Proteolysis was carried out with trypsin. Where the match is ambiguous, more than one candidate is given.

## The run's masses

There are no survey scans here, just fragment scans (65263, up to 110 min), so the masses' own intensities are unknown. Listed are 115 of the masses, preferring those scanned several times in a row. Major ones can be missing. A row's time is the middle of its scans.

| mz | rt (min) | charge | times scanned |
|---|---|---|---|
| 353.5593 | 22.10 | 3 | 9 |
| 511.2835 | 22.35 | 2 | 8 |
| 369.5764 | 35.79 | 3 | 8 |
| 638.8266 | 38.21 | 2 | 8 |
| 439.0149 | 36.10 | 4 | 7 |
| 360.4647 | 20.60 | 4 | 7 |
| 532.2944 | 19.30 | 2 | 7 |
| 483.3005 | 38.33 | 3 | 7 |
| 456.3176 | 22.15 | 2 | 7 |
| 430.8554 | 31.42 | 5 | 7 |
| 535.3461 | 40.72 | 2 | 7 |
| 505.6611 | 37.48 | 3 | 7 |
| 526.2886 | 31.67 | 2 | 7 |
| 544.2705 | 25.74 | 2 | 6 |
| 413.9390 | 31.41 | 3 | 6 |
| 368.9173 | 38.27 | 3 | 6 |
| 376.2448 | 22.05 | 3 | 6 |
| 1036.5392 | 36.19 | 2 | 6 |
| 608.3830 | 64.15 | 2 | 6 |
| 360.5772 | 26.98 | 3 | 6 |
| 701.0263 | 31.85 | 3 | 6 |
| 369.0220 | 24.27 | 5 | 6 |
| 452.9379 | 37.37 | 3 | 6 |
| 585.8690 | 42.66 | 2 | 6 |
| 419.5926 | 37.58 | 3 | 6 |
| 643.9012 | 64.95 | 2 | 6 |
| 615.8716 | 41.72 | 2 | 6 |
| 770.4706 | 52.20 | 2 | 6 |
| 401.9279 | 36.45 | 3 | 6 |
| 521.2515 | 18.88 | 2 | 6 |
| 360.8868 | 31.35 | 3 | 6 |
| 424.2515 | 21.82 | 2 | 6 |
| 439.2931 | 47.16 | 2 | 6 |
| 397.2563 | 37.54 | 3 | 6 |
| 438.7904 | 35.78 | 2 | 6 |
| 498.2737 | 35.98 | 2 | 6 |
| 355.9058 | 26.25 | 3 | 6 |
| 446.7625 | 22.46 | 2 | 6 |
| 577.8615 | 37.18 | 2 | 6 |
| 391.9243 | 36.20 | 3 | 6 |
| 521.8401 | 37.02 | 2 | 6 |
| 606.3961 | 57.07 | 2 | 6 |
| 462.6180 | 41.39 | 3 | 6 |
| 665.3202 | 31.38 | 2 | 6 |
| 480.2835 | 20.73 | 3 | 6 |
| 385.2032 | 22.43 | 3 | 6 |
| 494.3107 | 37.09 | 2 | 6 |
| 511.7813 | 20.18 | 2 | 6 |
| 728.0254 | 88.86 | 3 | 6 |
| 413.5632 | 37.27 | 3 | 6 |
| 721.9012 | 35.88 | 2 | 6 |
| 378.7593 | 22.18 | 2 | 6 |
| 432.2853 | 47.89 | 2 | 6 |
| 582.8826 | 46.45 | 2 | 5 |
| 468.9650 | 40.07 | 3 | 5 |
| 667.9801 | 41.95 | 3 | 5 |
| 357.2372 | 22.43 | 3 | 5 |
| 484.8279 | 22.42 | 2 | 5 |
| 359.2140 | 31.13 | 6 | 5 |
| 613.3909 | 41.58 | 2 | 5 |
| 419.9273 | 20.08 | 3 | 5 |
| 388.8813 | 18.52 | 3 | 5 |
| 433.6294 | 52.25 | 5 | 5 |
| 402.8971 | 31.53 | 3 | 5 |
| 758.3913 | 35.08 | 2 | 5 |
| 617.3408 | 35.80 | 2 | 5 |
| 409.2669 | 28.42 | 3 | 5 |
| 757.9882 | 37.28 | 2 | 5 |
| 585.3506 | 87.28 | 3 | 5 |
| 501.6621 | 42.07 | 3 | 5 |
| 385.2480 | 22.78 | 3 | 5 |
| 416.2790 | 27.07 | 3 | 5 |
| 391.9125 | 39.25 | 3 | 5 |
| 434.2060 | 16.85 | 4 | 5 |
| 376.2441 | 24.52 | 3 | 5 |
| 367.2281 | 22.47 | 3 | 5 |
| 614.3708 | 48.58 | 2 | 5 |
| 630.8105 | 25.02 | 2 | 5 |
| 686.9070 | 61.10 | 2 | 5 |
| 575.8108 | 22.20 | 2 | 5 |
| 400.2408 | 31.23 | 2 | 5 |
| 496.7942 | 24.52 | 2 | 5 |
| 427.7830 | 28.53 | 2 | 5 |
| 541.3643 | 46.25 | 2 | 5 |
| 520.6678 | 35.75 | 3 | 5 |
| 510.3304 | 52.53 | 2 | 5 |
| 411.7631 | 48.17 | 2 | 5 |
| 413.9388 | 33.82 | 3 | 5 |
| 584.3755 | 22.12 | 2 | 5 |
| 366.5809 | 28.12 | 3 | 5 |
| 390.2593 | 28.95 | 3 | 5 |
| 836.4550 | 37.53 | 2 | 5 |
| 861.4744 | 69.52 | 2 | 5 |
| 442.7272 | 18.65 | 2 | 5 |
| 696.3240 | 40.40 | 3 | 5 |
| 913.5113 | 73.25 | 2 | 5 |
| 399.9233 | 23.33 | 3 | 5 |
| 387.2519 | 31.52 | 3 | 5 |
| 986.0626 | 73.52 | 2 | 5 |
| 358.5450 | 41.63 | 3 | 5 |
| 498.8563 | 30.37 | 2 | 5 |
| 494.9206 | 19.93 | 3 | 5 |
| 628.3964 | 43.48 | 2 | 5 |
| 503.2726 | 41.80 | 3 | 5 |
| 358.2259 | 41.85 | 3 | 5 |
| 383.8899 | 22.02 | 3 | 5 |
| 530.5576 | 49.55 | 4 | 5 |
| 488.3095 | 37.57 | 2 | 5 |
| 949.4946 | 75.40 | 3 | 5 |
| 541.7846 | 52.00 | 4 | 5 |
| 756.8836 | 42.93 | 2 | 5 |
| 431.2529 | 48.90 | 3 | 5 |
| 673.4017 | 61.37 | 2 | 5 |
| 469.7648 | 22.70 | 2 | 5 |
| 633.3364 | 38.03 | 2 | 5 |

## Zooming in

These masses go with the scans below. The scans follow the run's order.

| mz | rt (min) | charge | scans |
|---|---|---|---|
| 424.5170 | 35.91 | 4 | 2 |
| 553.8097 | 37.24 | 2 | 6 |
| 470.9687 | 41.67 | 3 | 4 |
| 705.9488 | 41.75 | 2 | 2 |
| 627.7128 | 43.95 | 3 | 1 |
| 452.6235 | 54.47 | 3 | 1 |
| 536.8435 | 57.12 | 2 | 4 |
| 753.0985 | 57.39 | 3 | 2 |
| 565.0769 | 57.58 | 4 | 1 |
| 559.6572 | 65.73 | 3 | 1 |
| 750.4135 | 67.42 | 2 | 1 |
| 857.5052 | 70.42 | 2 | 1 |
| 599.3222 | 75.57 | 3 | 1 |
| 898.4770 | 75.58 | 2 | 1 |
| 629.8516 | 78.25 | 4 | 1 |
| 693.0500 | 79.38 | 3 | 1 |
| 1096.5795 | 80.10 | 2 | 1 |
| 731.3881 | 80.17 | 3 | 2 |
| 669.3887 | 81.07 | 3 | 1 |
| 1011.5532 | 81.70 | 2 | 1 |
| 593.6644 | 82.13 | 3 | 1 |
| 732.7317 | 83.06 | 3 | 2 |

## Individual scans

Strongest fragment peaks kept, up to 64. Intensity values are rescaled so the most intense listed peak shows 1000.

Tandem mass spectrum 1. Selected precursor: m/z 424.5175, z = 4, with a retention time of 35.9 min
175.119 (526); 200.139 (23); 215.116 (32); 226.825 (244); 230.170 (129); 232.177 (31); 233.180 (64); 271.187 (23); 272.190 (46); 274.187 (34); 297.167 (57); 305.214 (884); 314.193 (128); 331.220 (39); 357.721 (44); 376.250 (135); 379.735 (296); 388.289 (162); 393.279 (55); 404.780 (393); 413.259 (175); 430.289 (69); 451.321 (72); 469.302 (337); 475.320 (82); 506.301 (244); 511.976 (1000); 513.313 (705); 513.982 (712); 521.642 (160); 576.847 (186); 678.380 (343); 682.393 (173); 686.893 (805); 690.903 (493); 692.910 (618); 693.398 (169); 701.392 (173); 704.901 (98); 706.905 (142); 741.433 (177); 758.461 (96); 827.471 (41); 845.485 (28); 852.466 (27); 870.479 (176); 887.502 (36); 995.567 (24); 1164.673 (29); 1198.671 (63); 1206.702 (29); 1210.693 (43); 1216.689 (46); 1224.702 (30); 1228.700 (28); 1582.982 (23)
Matched peaks: 175.119: y1, 331.220: y2, 430.289: y3, 272.190: y4^2, 758.461: y6, 379.735: y6^2, 887.502: y7, 376.250: b1, 404.780: b2^2, 469.302: b3^2, 576.847: b5^2, 314.193: y2-17, 413.259: y3-17, 741.433: y6-17, 870.479: y7-17, 305.214: intact tag
Ranked matches:
1. (+304.21)-AK(+304.21)ETNLVRR	confident, 99%

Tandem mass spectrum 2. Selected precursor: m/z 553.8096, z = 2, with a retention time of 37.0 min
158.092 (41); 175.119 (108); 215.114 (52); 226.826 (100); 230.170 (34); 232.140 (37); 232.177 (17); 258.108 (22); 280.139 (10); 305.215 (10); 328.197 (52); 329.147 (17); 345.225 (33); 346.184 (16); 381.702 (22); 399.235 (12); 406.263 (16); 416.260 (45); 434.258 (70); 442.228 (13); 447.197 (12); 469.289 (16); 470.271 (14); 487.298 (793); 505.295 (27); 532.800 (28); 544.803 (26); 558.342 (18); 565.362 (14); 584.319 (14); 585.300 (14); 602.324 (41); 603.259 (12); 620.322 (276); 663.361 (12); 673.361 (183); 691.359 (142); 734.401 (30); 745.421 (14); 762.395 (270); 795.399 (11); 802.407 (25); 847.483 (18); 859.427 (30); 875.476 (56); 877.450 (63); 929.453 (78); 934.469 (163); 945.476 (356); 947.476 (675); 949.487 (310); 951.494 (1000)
Matched peaks: 175.119: y1, 232.140: y2, 345.225: y3, 416.260: y4, 487.298: y5, 602.324: y6, 673.361: y7, 434.258: b1, 505.295: b2, 620.322: b3, 691.359: b4, 762.395: b5, 875.476: b6, 158.092: y1-17, 215.114: y2-17, 328.197: y3-17, 399.235: y4-17, 470.271: y5-17, 584.319: y6-18, 585.300: y6-17, 406.263: a1, 663.361: a4, 734.401: a5, 847.483: a6, 544.803: p-18^2, 258.108: int(ADA), 329.147: int(ADAA), 305.215: intact tag
Ranked matches:
1. (+304.21)-EADAALGR	confident, 99%

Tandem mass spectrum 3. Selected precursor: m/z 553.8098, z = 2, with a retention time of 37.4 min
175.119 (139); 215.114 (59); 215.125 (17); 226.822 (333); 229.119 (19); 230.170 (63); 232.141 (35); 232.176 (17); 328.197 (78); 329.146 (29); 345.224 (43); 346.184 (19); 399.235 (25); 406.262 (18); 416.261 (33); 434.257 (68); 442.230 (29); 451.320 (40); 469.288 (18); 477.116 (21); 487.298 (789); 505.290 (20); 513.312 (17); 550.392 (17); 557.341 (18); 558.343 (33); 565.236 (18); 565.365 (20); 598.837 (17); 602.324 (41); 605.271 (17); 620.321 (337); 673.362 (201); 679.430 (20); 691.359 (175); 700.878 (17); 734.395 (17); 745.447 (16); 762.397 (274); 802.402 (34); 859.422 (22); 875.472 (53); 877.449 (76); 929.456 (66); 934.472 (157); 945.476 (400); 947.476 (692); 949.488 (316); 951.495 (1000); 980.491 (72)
The same precursor as scan 2 and at about the same time. Recurring here: that scan's b6, y1, y2, y3, y4, y5, y6 and y7.
Matched peaks: 175.119: y1, 232.141: y2, 345.224: y3, 416.261: y4, 487.298: y5, 602.324: y6, 673.362: y7, 434.257: b1, 505.290: b2, 620.321: b3, 691.359: b4, 762.397: b5, 875.472: b6, 215.114: y2-17, 328.197: y3-17, 399.235: y4-17, 406.262: a1, 734.395: a5, 329.146: int(ADAA)
Ranked matches:
1. (+304.21)-EADAALGR	confident, 99%

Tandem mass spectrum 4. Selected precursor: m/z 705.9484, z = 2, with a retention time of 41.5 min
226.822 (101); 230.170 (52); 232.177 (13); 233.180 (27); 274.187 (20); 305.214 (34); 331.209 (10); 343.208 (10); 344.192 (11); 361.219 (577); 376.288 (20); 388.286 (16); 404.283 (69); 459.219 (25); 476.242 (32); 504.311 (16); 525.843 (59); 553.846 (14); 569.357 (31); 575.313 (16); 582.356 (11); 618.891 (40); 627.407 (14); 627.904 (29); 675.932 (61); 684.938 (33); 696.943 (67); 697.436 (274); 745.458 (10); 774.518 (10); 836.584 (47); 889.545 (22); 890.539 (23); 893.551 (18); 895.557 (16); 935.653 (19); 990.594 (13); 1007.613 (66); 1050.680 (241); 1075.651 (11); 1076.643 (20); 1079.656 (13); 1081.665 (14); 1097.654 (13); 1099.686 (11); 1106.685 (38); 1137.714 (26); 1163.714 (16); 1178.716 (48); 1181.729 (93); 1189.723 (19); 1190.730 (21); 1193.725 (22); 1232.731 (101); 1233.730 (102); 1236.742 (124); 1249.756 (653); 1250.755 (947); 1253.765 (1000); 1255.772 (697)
Matched peaks: 274.187: y2, 361.219: y3, 476.242: y4, 575.313: y5, 1007.613: y6, 504.311: y6^2, 404.283: b1, 836.584: b2, 935.653: b3, 1050.680: b4, 525.843: b4^2, 1137.714: b5, 569.357: b5^2, 618.891: b6^2, 343.208: y3-18, 344.192: y3-17, 459.219: y4-17, 990.594: y6-17, 376.288: a1, 696.943: p-18^2, 697.436: p-17^2, 305.214: intact tag
Ranked matches:
1. (+304.21)-VK(+304.21)VDSVR	confident, 99%

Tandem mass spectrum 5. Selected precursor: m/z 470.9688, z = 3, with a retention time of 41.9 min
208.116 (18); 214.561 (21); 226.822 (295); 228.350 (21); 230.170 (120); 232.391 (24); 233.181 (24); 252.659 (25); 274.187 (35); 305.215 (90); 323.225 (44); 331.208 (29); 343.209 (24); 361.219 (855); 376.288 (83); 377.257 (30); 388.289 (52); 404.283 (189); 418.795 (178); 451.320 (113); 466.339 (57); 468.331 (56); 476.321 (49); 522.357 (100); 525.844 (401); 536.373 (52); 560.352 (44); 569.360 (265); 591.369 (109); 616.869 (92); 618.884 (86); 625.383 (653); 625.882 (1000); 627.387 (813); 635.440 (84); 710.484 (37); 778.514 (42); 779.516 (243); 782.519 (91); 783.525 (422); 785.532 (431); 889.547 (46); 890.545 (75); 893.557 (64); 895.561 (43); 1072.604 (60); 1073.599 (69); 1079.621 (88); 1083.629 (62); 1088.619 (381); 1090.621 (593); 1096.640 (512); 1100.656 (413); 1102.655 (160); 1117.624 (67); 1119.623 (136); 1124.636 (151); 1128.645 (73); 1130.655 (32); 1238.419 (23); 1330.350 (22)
Same neutral mass as scan 4, in a different charge state and at about the same time. The peaks in common include that scan's b1, b4^2, b5^2, y2 and y3.
Matched peaks: 274.187: y2, 361.219: y3, 404.283: b1, 418.795: b2^2, 468.331: b3^2, 525.844: b4^2, 569.360: b5^2, 343.209: y3-18, 560.352: b5-18^2, 376.288: a1, 305.215: intact tag
Ranked matches:
1. (+304.21)-VK(+304.21)VDSVR	confident, 99%

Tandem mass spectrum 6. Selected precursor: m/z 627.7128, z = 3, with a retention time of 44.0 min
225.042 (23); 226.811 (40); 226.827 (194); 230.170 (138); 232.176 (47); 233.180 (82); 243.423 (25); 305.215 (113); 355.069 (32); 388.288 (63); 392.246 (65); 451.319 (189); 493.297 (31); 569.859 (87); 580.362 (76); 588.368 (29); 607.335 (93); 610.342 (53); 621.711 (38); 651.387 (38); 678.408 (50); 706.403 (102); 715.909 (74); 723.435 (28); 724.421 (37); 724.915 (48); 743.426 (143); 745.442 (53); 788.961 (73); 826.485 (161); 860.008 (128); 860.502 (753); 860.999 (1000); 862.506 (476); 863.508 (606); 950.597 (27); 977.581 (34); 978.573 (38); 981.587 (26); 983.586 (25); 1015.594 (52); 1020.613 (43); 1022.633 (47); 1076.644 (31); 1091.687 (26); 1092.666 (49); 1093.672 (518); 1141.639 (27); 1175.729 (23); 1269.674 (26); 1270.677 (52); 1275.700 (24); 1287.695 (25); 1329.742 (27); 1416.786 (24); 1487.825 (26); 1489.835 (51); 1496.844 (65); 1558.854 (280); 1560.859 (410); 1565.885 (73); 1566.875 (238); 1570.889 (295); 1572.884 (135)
Matched peaks: 451.319: y1, 580.362: y2, 743.426: y3, 1175.729: y4, 588.368: y4^2, 745.442: y7^2, 392.246: b1, 493.297: b2, 607.335: b3, 706.403: b4, 569.859: b5^2, 651.387: b6^2, 715.909: b7^2, 678.408: a4, 621.711: p-18^3, 305.215: intact tag
Ranked matches:
1. (+304.21)-STNVK(+304.21)YEK(+304.21)	probable, 90%

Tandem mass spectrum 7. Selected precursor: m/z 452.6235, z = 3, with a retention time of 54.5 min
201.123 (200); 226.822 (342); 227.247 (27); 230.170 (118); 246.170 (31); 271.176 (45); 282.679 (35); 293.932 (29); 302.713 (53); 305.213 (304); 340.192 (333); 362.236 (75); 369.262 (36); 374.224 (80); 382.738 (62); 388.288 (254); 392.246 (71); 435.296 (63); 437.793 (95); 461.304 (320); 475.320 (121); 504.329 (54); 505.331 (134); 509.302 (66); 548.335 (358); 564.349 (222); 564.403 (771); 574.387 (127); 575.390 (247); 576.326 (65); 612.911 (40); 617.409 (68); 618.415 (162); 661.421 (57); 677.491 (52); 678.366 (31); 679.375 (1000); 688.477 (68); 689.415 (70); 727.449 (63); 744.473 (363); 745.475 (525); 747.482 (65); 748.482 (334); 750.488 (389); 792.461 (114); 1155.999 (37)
Matched peaks: 564.403: y2, 677.491: y3, 362.236: b1, 475.320: b2, 679.375: b4, 792.461: b5, 305.213: intact tag
Ranked matches:
1. (+304.21)-GLM(+15.99)GLLK(+304.21)	possible, 50%

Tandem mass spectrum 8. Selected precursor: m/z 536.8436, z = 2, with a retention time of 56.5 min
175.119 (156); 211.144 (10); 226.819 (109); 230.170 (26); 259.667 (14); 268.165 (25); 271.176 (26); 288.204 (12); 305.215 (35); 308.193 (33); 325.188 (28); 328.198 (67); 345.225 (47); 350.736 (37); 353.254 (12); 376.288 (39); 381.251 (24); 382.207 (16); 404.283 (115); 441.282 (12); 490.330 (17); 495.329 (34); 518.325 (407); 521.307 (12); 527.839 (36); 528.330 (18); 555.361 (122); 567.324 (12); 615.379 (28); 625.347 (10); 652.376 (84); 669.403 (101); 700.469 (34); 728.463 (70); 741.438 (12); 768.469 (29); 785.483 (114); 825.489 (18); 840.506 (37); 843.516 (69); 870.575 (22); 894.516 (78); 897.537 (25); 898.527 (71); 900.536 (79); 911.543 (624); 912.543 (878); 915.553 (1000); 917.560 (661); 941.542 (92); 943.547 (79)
Matched peaks: 175.119: y1, 288.204: y2, 345.225: y3, 555.361: y5, 669.403: y6, 404.283: b1, 518.325: b2, 615.379: b3, 728.463: b4, 785.483: b5, 271.176: y2-17, 328.198: y3-17, 441.282: y4-17, 652.376: y6-17, 376.288: a1, 490.330: a2, 700.469: a4, 527.839: p-18^2, 528.330: p-17^2, 268.165: int(PIG), 325.188: int(NPI), 381.251: int(PIGL), 382.207: int(NPIG), 305.215: intact tag
Ranked matches:
1. (+304.21)-VNPIGLR	confident, 99%

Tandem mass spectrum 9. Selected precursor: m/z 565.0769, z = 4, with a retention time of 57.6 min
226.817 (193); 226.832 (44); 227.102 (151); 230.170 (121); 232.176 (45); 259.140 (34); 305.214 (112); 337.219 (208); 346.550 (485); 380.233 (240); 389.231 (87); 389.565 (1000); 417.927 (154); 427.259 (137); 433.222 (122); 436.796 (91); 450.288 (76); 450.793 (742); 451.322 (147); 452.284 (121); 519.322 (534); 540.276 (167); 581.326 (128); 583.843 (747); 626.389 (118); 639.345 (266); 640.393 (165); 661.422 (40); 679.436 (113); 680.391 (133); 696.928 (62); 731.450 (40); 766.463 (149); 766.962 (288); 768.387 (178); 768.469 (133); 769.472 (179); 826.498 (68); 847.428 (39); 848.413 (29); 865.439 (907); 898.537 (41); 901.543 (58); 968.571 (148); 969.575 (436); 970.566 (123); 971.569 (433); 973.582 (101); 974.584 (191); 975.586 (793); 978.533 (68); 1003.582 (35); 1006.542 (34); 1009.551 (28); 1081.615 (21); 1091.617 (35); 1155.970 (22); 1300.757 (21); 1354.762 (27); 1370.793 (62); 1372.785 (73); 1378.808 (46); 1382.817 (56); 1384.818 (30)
Matched peaks: 540.276: y4, 639.345: y5, 768.387: y6, 865.439: y7, 433.222: y7^2, 978.533: y8, 1091.617: y9, 450.793: b2^2, 519.322: b3^2, 346.550: b3^3, 583.843: b4^2, 389.565: b4^3, 427.259: b5^3, 696.928: b6^2, 259.140: y2-17, 847.428: y7-18, 848.413: y7-17, 227.102: int(PE), 305.214: intact tag
Ranked matches:
1. (+304.21)-YK(+304.21)HEIIPEVTYTR	confident, 99%

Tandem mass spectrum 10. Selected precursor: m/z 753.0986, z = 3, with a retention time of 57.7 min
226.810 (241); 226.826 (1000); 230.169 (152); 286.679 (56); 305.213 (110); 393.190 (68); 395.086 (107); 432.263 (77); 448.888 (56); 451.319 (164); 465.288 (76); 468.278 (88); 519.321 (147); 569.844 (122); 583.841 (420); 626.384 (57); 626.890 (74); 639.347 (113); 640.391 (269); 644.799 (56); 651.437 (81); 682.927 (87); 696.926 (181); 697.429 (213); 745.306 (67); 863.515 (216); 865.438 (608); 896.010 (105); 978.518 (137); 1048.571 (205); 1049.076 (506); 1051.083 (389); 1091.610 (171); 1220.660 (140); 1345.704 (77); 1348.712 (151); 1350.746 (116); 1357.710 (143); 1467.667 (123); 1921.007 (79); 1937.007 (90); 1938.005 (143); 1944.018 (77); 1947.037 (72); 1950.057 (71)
The same neutral mass as scan 9, at another charge and at about the same time. Shared peaks include scan 9's b3^2, b4^2, b6^2, y5, y7, y8 and y9.
Matched peaks: 639.347: y5, 865.438: y7, 978.518: y8, 1091.610: y9, 1220.660: y10, 1357.710: y11, 468.278: b1, 519.321: b3^2, 583.841: b4^2, 640.391: b5^2, 696.926: b6^2, 305.213: intact tag, 697.429: b6^2+i
Ranked matches:
1. (+304.21)-YK(+304.21)HEIIPEVTYTR	confident, 99%

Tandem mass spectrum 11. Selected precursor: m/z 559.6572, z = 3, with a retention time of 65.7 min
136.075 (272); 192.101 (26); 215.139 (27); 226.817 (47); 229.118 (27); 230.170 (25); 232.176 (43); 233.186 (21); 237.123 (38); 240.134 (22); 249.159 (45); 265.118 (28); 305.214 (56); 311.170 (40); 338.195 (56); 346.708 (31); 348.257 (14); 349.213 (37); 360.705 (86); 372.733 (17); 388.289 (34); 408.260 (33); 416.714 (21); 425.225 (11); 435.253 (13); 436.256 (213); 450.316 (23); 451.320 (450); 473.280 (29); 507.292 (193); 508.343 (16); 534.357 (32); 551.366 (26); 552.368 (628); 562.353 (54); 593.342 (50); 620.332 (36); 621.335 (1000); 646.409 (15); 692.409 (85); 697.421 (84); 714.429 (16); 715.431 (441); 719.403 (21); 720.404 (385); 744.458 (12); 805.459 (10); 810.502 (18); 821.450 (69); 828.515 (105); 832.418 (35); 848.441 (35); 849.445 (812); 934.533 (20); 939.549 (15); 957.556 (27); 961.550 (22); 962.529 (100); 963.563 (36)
Matched peaks: 451.320: y1, 552.368: y2, 715.431: y3, 828.515: y4, 957.556: y5, 436.256: b1, 507.292: b2, 621.335: b3, 720.404: b4, 849.445: b5, 962.529: b6, 534.357: y2-18, 697.421: y3-18, 349.213: y3-18^2, 810.502: y4-18, 939.549: y5-18, 832.418: b5-17, 408.260: a1, 593.342: a3, 692.409: a4, 821.450: a5, 934.533: a6, 229.118: int(VE), 237.123: int(YT-28), 265.118: int(YT), 136.075: immonium Y, 305.214: intact tag
Ranked matches:
1. (+304.21)-MANVEIYTK(+304.21)	confident, 99%

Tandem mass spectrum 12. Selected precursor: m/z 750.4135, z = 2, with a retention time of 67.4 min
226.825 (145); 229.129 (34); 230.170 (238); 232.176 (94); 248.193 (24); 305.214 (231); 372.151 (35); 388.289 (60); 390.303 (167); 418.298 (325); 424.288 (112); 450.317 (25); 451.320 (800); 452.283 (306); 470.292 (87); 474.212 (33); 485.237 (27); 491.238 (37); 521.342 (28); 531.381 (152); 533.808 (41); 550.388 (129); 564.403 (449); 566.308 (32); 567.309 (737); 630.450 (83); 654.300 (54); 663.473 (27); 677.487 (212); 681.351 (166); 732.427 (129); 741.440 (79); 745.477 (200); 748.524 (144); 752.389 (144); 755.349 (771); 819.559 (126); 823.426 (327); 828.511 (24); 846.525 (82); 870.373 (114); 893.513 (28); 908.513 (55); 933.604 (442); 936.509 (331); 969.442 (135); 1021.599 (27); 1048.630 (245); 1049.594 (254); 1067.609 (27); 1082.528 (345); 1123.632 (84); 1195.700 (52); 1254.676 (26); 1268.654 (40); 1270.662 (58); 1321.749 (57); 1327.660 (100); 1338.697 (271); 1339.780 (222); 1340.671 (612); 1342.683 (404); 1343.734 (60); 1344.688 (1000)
Matched peaks: 491.238: y5, 654.300: y6, 755.349: y7, 870.373: y8, 969.442: y9, 1082.528: y10, 418.298: b1, 531.381: b2, 630.450: b3, 745.477: b4, 846.525: b5, 1123.632: b8, 1254.676: b9, 229.129: y2-17, 474.212: y5-17, 828.511: b5-18, 390.303: a1, 305.214: intact tag
Ranked matches:
1. (+304.21)-IIVDTYGGMAR	confident, 99%

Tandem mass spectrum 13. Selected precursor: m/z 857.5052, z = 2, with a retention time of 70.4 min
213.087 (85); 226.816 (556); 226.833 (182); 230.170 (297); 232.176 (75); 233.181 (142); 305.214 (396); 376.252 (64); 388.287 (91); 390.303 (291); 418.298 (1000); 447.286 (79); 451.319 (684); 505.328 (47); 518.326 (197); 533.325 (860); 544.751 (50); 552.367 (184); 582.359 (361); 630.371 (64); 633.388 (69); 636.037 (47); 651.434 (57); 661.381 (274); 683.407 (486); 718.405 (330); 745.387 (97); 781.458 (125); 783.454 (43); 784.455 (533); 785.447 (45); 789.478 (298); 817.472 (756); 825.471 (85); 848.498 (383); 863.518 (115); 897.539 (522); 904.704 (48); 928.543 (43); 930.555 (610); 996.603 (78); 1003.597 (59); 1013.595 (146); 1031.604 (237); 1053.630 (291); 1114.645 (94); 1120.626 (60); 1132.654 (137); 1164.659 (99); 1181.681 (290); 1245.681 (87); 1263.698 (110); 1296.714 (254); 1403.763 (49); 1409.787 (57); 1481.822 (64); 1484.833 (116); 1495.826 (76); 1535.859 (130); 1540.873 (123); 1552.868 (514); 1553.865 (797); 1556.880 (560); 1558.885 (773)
Matched peaks: 451.319: y1, 582.359: y2, 683.407: y3, 784.455: y4, 897.539: y5, 996.603: y6, 1053.630: y7, 1181.681: y8, 1296.714: y9, 418.298: b1, 533.325: b2, 661.381: b3, 718.405: b4, 817.472: b5, 930.555: b6, 1031.604: b7, 1132.654: b8, 1263.698: b9, 1164.659: y8-17, 1013.595: b7-18, 1114.645: b8-18, 1245.681: b9-18, 390.303: a1, 505.328: a2, 633.388: a3, 789.478: a5, 848.498: p-18^2, 305.214: intact tag
Ranked matches:
1. (+304.21)-IDQGVLTTMK(+304.21)	confident, 99%

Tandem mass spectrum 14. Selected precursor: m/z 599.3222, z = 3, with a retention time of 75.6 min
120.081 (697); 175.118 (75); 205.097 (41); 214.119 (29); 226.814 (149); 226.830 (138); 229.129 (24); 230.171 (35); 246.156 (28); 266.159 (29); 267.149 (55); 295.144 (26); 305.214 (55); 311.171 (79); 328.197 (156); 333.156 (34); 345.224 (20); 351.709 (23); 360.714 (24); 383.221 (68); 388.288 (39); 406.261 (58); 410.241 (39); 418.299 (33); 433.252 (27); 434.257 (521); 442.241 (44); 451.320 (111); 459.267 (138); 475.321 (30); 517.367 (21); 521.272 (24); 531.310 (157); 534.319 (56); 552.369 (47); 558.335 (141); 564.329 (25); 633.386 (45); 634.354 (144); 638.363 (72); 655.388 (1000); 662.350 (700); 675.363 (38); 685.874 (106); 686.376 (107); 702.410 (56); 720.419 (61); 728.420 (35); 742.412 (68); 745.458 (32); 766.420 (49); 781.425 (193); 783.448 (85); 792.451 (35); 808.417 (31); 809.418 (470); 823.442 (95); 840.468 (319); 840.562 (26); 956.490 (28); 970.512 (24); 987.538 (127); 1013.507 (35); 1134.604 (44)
Matched peaks: 175.118: y1, 246.156: y2, 345.224: y3, 459.267: y4, 558.335: y5, 655.388: y6, 328.197: y6^2, 783.448: y7, 840.468: y8, 987.538: y9, 1134.604: y10, 434.257: b1, 531.310: b2, 662.350: b3, 809.418: b4, 956.490: b5, 1013.507: b6, 229.129: y2-17, 442.241: y4-17, 638.363: y6-17, 766.420: y7-17, 823.442: y8-17, 970.512: y9-17, 406.261: a1, 634.354: a3, 781.425: a4, 205.097: int(FG), 214.119: int(VN), 267.149: int(FF-28), 295.144: int(FF), 311.171: int(PVN), 333.156: int(FGQ), 410.241: int(PVNV), 120.081: immonium F, 305.214: intact tag
Ranked matches:
1. (+304.21)-EPMFFGQPVNVAR	confident, 99%

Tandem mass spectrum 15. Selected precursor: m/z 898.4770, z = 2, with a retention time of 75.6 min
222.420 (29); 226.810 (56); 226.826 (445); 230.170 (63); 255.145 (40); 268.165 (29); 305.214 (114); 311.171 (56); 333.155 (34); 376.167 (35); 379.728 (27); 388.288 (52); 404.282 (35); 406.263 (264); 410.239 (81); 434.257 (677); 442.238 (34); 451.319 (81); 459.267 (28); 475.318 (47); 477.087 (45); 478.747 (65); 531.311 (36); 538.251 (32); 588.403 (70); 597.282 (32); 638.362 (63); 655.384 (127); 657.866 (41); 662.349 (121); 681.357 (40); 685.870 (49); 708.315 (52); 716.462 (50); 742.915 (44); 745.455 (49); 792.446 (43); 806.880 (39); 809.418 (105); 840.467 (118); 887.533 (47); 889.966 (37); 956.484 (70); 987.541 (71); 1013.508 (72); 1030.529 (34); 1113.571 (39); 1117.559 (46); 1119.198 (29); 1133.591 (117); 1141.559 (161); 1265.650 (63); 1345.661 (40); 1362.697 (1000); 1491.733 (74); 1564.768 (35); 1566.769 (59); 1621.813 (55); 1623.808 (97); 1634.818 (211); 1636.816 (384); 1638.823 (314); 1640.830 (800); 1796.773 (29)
The same neutral mass as scan 14, in a different charge state and at about the same time. The peaks in common include that scan's b3, b4, b5, b6, y4, y6, y8 and y9.
Matched peaks: 459.267: y4, 655.384: y6, 840.467: y8, 987.541: y9, 1265.650: y11, 1362.697: y12, 434.257: b1, 531.311: b2, 662.349: b3, 809.418: b4, 956.484: b5, 1013.508: b6, 1141.559: b7, 442.238: y4-17, 638.362: y6-17, 1345.661: y12-17, 406.263: a1, 1113.571: a7, 889.966: p-17^2, 311.171: int(PVN), 333.155: int(FGQ), 376.167: int(PMF), 410.239: int(PVNV), 708.315: int(PMFFGQ), 305.214: intact tag
Ranked matches:
1. (+304.21)-EPMFFGQPVNVAR	confident, 99%

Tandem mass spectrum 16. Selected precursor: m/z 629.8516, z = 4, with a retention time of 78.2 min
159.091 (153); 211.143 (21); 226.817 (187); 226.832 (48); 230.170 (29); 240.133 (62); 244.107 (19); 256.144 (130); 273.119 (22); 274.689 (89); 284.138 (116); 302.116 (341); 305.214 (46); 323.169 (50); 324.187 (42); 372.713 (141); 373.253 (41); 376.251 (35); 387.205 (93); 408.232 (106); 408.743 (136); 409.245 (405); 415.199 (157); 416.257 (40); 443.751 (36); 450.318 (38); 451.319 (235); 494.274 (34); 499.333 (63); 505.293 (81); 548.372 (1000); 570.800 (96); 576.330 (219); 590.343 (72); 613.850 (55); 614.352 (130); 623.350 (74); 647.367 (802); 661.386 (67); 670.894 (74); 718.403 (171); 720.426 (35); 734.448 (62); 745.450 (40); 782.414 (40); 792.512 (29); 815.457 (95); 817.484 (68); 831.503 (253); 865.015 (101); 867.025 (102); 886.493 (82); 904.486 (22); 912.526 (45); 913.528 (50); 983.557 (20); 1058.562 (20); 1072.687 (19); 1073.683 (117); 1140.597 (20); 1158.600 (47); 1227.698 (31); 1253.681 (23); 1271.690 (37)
Matched peaks: 451.319: y1, 548.372: y2, 274.689: y2^2, 734.448: y3, 831.503: y4, 416.257: y4^2, 623.350: y8^2, 376.251: b1, 505.293: b2, 576.330: b3, 647.367: b4, 815.457: b6, 886.493: b7, 1158.600: b11, 1271.690: b12, 1140.597: b11-18, 1253.681: b12-18, 613.850: p-64^4, 211.143: int(IP), 240.133: int(AAP), 256.144: int(PW-28), 273.119: int(TGGG), 284.138: int(PW), 302.116: int(PGM(+15.99)), 415.199: int(IPGM(+15.99)), 494.274: int(LPWP), 159.091: immonium W, 305.214: intact tag
Ranked matches:
1. (+304.21)-AEAAPAATGGGIPGM(+15.99)LPWPK(+304.21)	confident, 99%
Probably mixed in: (+304.21)-RLQDPLAELVK(+304.21), charge 3, m/z 630.73; its peaks: 792.512: y4, 817.484: b4, 1073.683: y7, 1227.698: b8

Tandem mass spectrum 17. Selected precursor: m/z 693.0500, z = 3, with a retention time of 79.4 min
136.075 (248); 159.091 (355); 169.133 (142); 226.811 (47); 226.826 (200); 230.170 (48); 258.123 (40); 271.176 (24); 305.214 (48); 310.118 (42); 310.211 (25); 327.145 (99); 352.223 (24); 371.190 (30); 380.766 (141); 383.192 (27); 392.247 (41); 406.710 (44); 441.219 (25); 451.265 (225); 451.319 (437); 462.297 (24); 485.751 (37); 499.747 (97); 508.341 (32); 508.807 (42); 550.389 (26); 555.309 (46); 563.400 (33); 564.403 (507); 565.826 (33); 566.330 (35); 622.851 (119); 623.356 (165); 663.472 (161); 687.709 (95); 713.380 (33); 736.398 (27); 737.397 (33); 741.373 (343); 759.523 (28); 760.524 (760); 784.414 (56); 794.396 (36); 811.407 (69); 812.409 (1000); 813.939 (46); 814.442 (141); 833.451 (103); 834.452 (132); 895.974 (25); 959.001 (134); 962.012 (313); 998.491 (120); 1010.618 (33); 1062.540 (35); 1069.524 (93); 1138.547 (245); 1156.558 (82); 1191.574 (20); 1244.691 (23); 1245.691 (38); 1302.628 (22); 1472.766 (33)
Matched peaks: 451.265: y3, 736.398: y6, 833.451: y7, 352.223: b3^2, 508.807: b6^2, 565.826: b7^2, 1244.691: b8, 622.851: b8^2, 813.939: b12^2, 271.176: y2-17, 136.075: immonium Y, 305.214: intact tag, 566.330: b7^2+i, 623.356: b8^2+i
Ranked matches:
1. (+304.21)-LRELAENNPLGDYLR	probable, 90%
Probably mixed in: (+304.21)-SYGEAWASYPVLK(+304.21), charge 3, m/z 693.72; its peaks: 451.319: y1, 555.309: b2, 564.403: y2, 663.472: y3, 741.373: b4, 760.524: y4, 812.409: b5, 998.491: b6, 1010.618: y6, 1069.524: b7, 1156.558: b8

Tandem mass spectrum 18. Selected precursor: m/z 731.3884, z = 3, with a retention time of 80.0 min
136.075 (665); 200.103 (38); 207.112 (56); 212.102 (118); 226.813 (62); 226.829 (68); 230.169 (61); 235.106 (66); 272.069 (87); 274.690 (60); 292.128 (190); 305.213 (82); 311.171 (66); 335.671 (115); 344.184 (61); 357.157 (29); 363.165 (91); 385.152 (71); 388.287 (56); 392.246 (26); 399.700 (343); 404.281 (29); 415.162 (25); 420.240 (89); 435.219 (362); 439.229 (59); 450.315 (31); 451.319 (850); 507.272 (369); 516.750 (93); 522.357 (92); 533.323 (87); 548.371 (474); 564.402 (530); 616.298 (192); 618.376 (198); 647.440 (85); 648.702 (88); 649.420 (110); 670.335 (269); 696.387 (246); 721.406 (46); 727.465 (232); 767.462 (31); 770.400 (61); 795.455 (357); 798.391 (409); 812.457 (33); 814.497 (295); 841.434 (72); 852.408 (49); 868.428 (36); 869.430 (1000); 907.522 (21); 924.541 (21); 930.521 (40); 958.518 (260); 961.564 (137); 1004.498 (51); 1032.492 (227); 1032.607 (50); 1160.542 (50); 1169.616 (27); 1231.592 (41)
Matched peaks: 451.319: y1, 564.402: y2, 727.465: y3, 814.497: y4, 961.564: y5, 1032.607: y6, 392.246: b1, 507.272: b2, 670.335: b3, 798.391: b4, 869.430: b5, 1032.492: b6, 1160.542: b7, 1231.592: b8, 852.408: b5-17, 770.400: a4, 841.434: a5, 1004.498: a6, 200.103: int(QA), 207.112: int(AY-28), 235.106: int(AY), 292.128: int(YQ), 363.165: int(YQA), 136.075: immonium Y, 305.213: intact tag
Ranked matches:
1. (+304.21)-SDYQAYQAFSYLK(+304.21)	confident, 99%
Probably mixed in: (+304.21)-DIYVYPNVQFTPK(+304.21), charge 3, m/z 731.41; its peaks: 533.323: b2, 548.371: y2, 649.420: y3, 696.387: b3, 795.455: b4, 924.541: y5, 958.518: b5, 1169.616: b7

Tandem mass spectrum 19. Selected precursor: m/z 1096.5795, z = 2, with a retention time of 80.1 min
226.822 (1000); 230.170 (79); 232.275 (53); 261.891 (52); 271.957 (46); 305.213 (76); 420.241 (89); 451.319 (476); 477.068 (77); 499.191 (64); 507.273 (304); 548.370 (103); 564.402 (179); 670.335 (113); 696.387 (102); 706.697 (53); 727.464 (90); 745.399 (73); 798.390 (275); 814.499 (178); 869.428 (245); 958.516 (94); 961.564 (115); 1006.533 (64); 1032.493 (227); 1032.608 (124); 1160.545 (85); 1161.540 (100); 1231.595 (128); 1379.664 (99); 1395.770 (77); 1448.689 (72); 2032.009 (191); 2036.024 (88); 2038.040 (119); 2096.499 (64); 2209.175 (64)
Same neutral mass as scan 18, at another charge and at about the same time. Shared peaks include scan 18's b7, b8, y1, y2, y3, y4, y5 and y6.
Matched peaks: 451.319: y1, 564.402: y2, 727.464: y3, 814.499: y4, 961.564: y5, 1032.608: y6, 507.273: b2, 670.335: b3, 798.390: b4, 869.428: b5, 1032.493: b6, 1160.545: b7, 1231.595: b8, 305.213: intact tag, 1161.540: b7+i
Ranked matches:
1. (+304.21)-SDYQAYQAFSYLK(+304.21)	confident, 99%

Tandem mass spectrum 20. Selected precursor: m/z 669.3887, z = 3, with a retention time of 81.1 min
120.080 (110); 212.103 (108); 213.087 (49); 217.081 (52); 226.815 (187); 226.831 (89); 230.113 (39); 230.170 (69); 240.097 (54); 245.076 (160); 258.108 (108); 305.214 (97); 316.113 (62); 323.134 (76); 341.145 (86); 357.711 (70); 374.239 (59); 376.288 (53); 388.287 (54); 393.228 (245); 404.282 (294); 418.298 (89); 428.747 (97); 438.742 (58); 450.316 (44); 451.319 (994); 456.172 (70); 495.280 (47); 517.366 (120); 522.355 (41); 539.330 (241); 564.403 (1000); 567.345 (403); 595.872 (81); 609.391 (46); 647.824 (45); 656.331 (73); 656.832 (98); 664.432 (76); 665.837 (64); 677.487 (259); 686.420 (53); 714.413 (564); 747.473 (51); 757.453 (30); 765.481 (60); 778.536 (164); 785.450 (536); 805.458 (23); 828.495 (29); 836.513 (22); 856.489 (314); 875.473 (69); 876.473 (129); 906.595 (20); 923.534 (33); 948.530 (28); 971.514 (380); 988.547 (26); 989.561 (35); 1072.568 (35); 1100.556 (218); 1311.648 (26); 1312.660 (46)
Matched peaks: 451.319: y1, 564.403: y2, 677.487: y3, 778.536: y4, 906.595: y5, 404.282: b1, 567.345: b2, 714.413: b3, 785.450: b4, 856.489: b5, 971.514: b6, 1100.556: b7, 1311.648: b9-18, 376.288: a1, 686.420: a3, 757.453: a4, 828.495: a5, 1072.568: a7, 212.103: int(QT-18), 217.081: int(DE-28), 230.113: int(QT), 240.097: int(EQ-18), 245.076: int(DE), 258.108: int(EQ), 316.113: int(ADE), 120.080: immonium F, 305.214: intact tag
Ranked matches:
1. (+304.21)-VYFAADEQTLLK(+304.21)	confident, 99%

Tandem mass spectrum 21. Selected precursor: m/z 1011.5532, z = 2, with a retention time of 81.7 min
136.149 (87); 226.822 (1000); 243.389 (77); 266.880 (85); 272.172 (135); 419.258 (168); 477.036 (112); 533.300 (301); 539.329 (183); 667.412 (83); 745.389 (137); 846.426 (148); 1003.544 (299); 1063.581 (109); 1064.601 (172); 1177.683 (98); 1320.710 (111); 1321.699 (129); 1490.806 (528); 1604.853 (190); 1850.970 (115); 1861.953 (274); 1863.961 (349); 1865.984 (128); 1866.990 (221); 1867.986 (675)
Matched peaks: 272.172: y2, 539.329: y5, 419.258: b1, 533.300: b2, 846.426: b5, 1320.710: b9
Ranked matches:
1. (+304.21)-NNPSELTIFYPAVPR	confident, 99%

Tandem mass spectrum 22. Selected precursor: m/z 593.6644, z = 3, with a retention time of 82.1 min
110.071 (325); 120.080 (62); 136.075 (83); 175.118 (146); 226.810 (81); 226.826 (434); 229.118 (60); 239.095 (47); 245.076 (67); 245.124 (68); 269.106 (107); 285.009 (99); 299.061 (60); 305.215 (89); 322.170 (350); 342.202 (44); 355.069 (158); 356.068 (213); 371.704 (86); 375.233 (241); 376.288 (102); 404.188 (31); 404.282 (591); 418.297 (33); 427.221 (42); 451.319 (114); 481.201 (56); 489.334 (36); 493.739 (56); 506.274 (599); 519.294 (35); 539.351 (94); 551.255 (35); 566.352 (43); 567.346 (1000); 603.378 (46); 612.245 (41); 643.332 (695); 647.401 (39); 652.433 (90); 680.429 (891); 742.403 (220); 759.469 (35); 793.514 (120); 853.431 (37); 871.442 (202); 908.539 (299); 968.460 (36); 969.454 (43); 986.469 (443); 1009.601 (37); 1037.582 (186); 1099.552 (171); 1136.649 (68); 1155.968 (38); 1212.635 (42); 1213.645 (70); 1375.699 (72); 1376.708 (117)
Matched peaks: 175.118: y1, 375.233: y3, 506.274: y4, 643.332: y5, 322.170: y5^2, 742.403: y6, 371.704: y6^2, 871.442: y7, 986.469: y8, 493.739: y8^2, 1099.552: y9, 1212.635: y10, 1375.699: y11, 404.282: b1, 567.346: b2, 680.429: b3, 793.514: b4, 908.539: b5, 1037.582: b6, 1136.649: b7, 245.124: y2-17, 853.431: y7-18, 427.221: y7-18^2, 968.460: y8-18, 376.288: a1, 539.351: a2, 652.433: a3, 229.118: int(ID), 245.076: int(DE), 269.106: int(HM), 342.202: int(LID), 481.201: int(DEVH), 110.071: immonium H, 136.075: immonium Y, 305.215: intact tag, 1376.708: y11+i
Ranked matches:
1. (+304.21)-VYLIDEVHMLSR	confident, 99%

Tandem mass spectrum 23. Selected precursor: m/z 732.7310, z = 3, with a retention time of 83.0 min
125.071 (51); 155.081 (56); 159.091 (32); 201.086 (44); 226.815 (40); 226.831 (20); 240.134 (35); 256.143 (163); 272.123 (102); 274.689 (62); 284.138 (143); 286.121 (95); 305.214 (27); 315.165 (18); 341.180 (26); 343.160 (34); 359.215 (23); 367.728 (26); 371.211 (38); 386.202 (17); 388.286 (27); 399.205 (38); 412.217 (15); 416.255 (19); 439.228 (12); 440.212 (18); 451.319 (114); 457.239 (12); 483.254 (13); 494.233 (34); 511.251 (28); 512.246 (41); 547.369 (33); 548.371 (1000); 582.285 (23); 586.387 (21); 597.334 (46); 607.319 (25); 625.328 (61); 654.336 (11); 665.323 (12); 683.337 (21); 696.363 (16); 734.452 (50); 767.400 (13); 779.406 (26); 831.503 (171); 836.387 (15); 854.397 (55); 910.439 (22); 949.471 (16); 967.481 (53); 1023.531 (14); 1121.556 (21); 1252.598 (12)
Against scan 16, this peptide measures about 320.21 Da lighter. Shared peaks include scan 16's y1, y2, y2^2, y3, y4 and y4^2.
Matched peaks: 451.319: y1, 548.371: y2, 274.689: y2^2, 734.452: y3, 367.728: y3^2, 831.503: y4, 416.255: y4^2, 201.086: b2, 272.123: b3, 343.160: b4, 440.212: b5, 511.251: b6, 582.285: b7, 683.337: b8, 854.397: b11, 967.481: b12, 1121.556: b14, 1252.598: b15, 359.215: y3-17^2, 665.323: b8-18, 836.387: b11-18, 949.471: b12-18, 315.165: a4, 412.217: a5, 483.254: a6, 155.081: int(PG), 240.134: int(AAP), 256.143: int(PW-28), 284.138: int(PW), 286.121: int(PGM), 341.180: int(PAAT), 399.205: int(IPGM), 159.091: immonium W, 305.214: intact tag
Ranked matches:
1. AEAAPAATGGGIPGMLPWPK(+304.21)	confident, 99%

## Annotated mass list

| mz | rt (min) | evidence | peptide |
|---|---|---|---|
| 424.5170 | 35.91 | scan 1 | (+304.21)-AK(+304.21)ETNLVRR |
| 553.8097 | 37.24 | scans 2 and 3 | (+304.21)-EADAALGR |
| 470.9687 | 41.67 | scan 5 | (+304.21)-VK(+304.21)VDSVR |
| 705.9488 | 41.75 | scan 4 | (+304.21)-VK(+304.21)VDSVR |
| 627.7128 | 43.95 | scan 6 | (+304.21)-STNVK(+304.21)YEK(+304.21) |
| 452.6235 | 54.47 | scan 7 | (+304.21)-GLM(+15.99)GLLK(+304.21) (uncertain) |
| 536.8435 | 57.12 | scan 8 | (+304.21)-VNPIGLR |
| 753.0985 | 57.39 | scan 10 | (+304.21)-YK(+304.21)HEIIPEVTYTR |
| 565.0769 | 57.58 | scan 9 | (+304.21)-YK(+304.21)HEIIPEVTYTR |
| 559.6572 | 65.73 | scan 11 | (+304.21)-MANVEIYTK(+304.21) |
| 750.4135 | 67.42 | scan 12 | (+304.21)-IIVDTYGGMAR |
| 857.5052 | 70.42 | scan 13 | (+304.21)-IDQGVLTTMK(+304.21) |
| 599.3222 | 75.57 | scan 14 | (+304.21)-EPMFFGQPVNVAR |
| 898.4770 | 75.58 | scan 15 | (+304.21)-EPMFFGQPVNVAR |
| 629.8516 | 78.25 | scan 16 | (+304.21)-AEAAPAATGGGIPGM(+15.99)LPWPK(+304.21) |
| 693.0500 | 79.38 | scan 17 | (+304.21)-LRELAENNPLGDYLR |
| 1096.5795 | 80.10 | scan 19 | (+304.21)-SDYQAYQAFSYLK(+304.21) |
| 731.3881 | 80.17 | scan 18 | (+304.21)-SDYQAYQAFSYLK(+304.21) |
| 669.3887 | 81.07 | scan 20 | (+304.21)-VYFAADEQTLLK(+304.21) |
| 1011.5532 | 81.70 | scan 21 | (+304.21)-NNPSELTIFYPAVPR |
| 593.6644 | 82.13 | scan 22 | (+304.21)-VYLIDEVHMLSR |
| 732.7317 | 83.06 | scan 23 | AEAAPAATGGGIPGMLPWPK(+304.21) |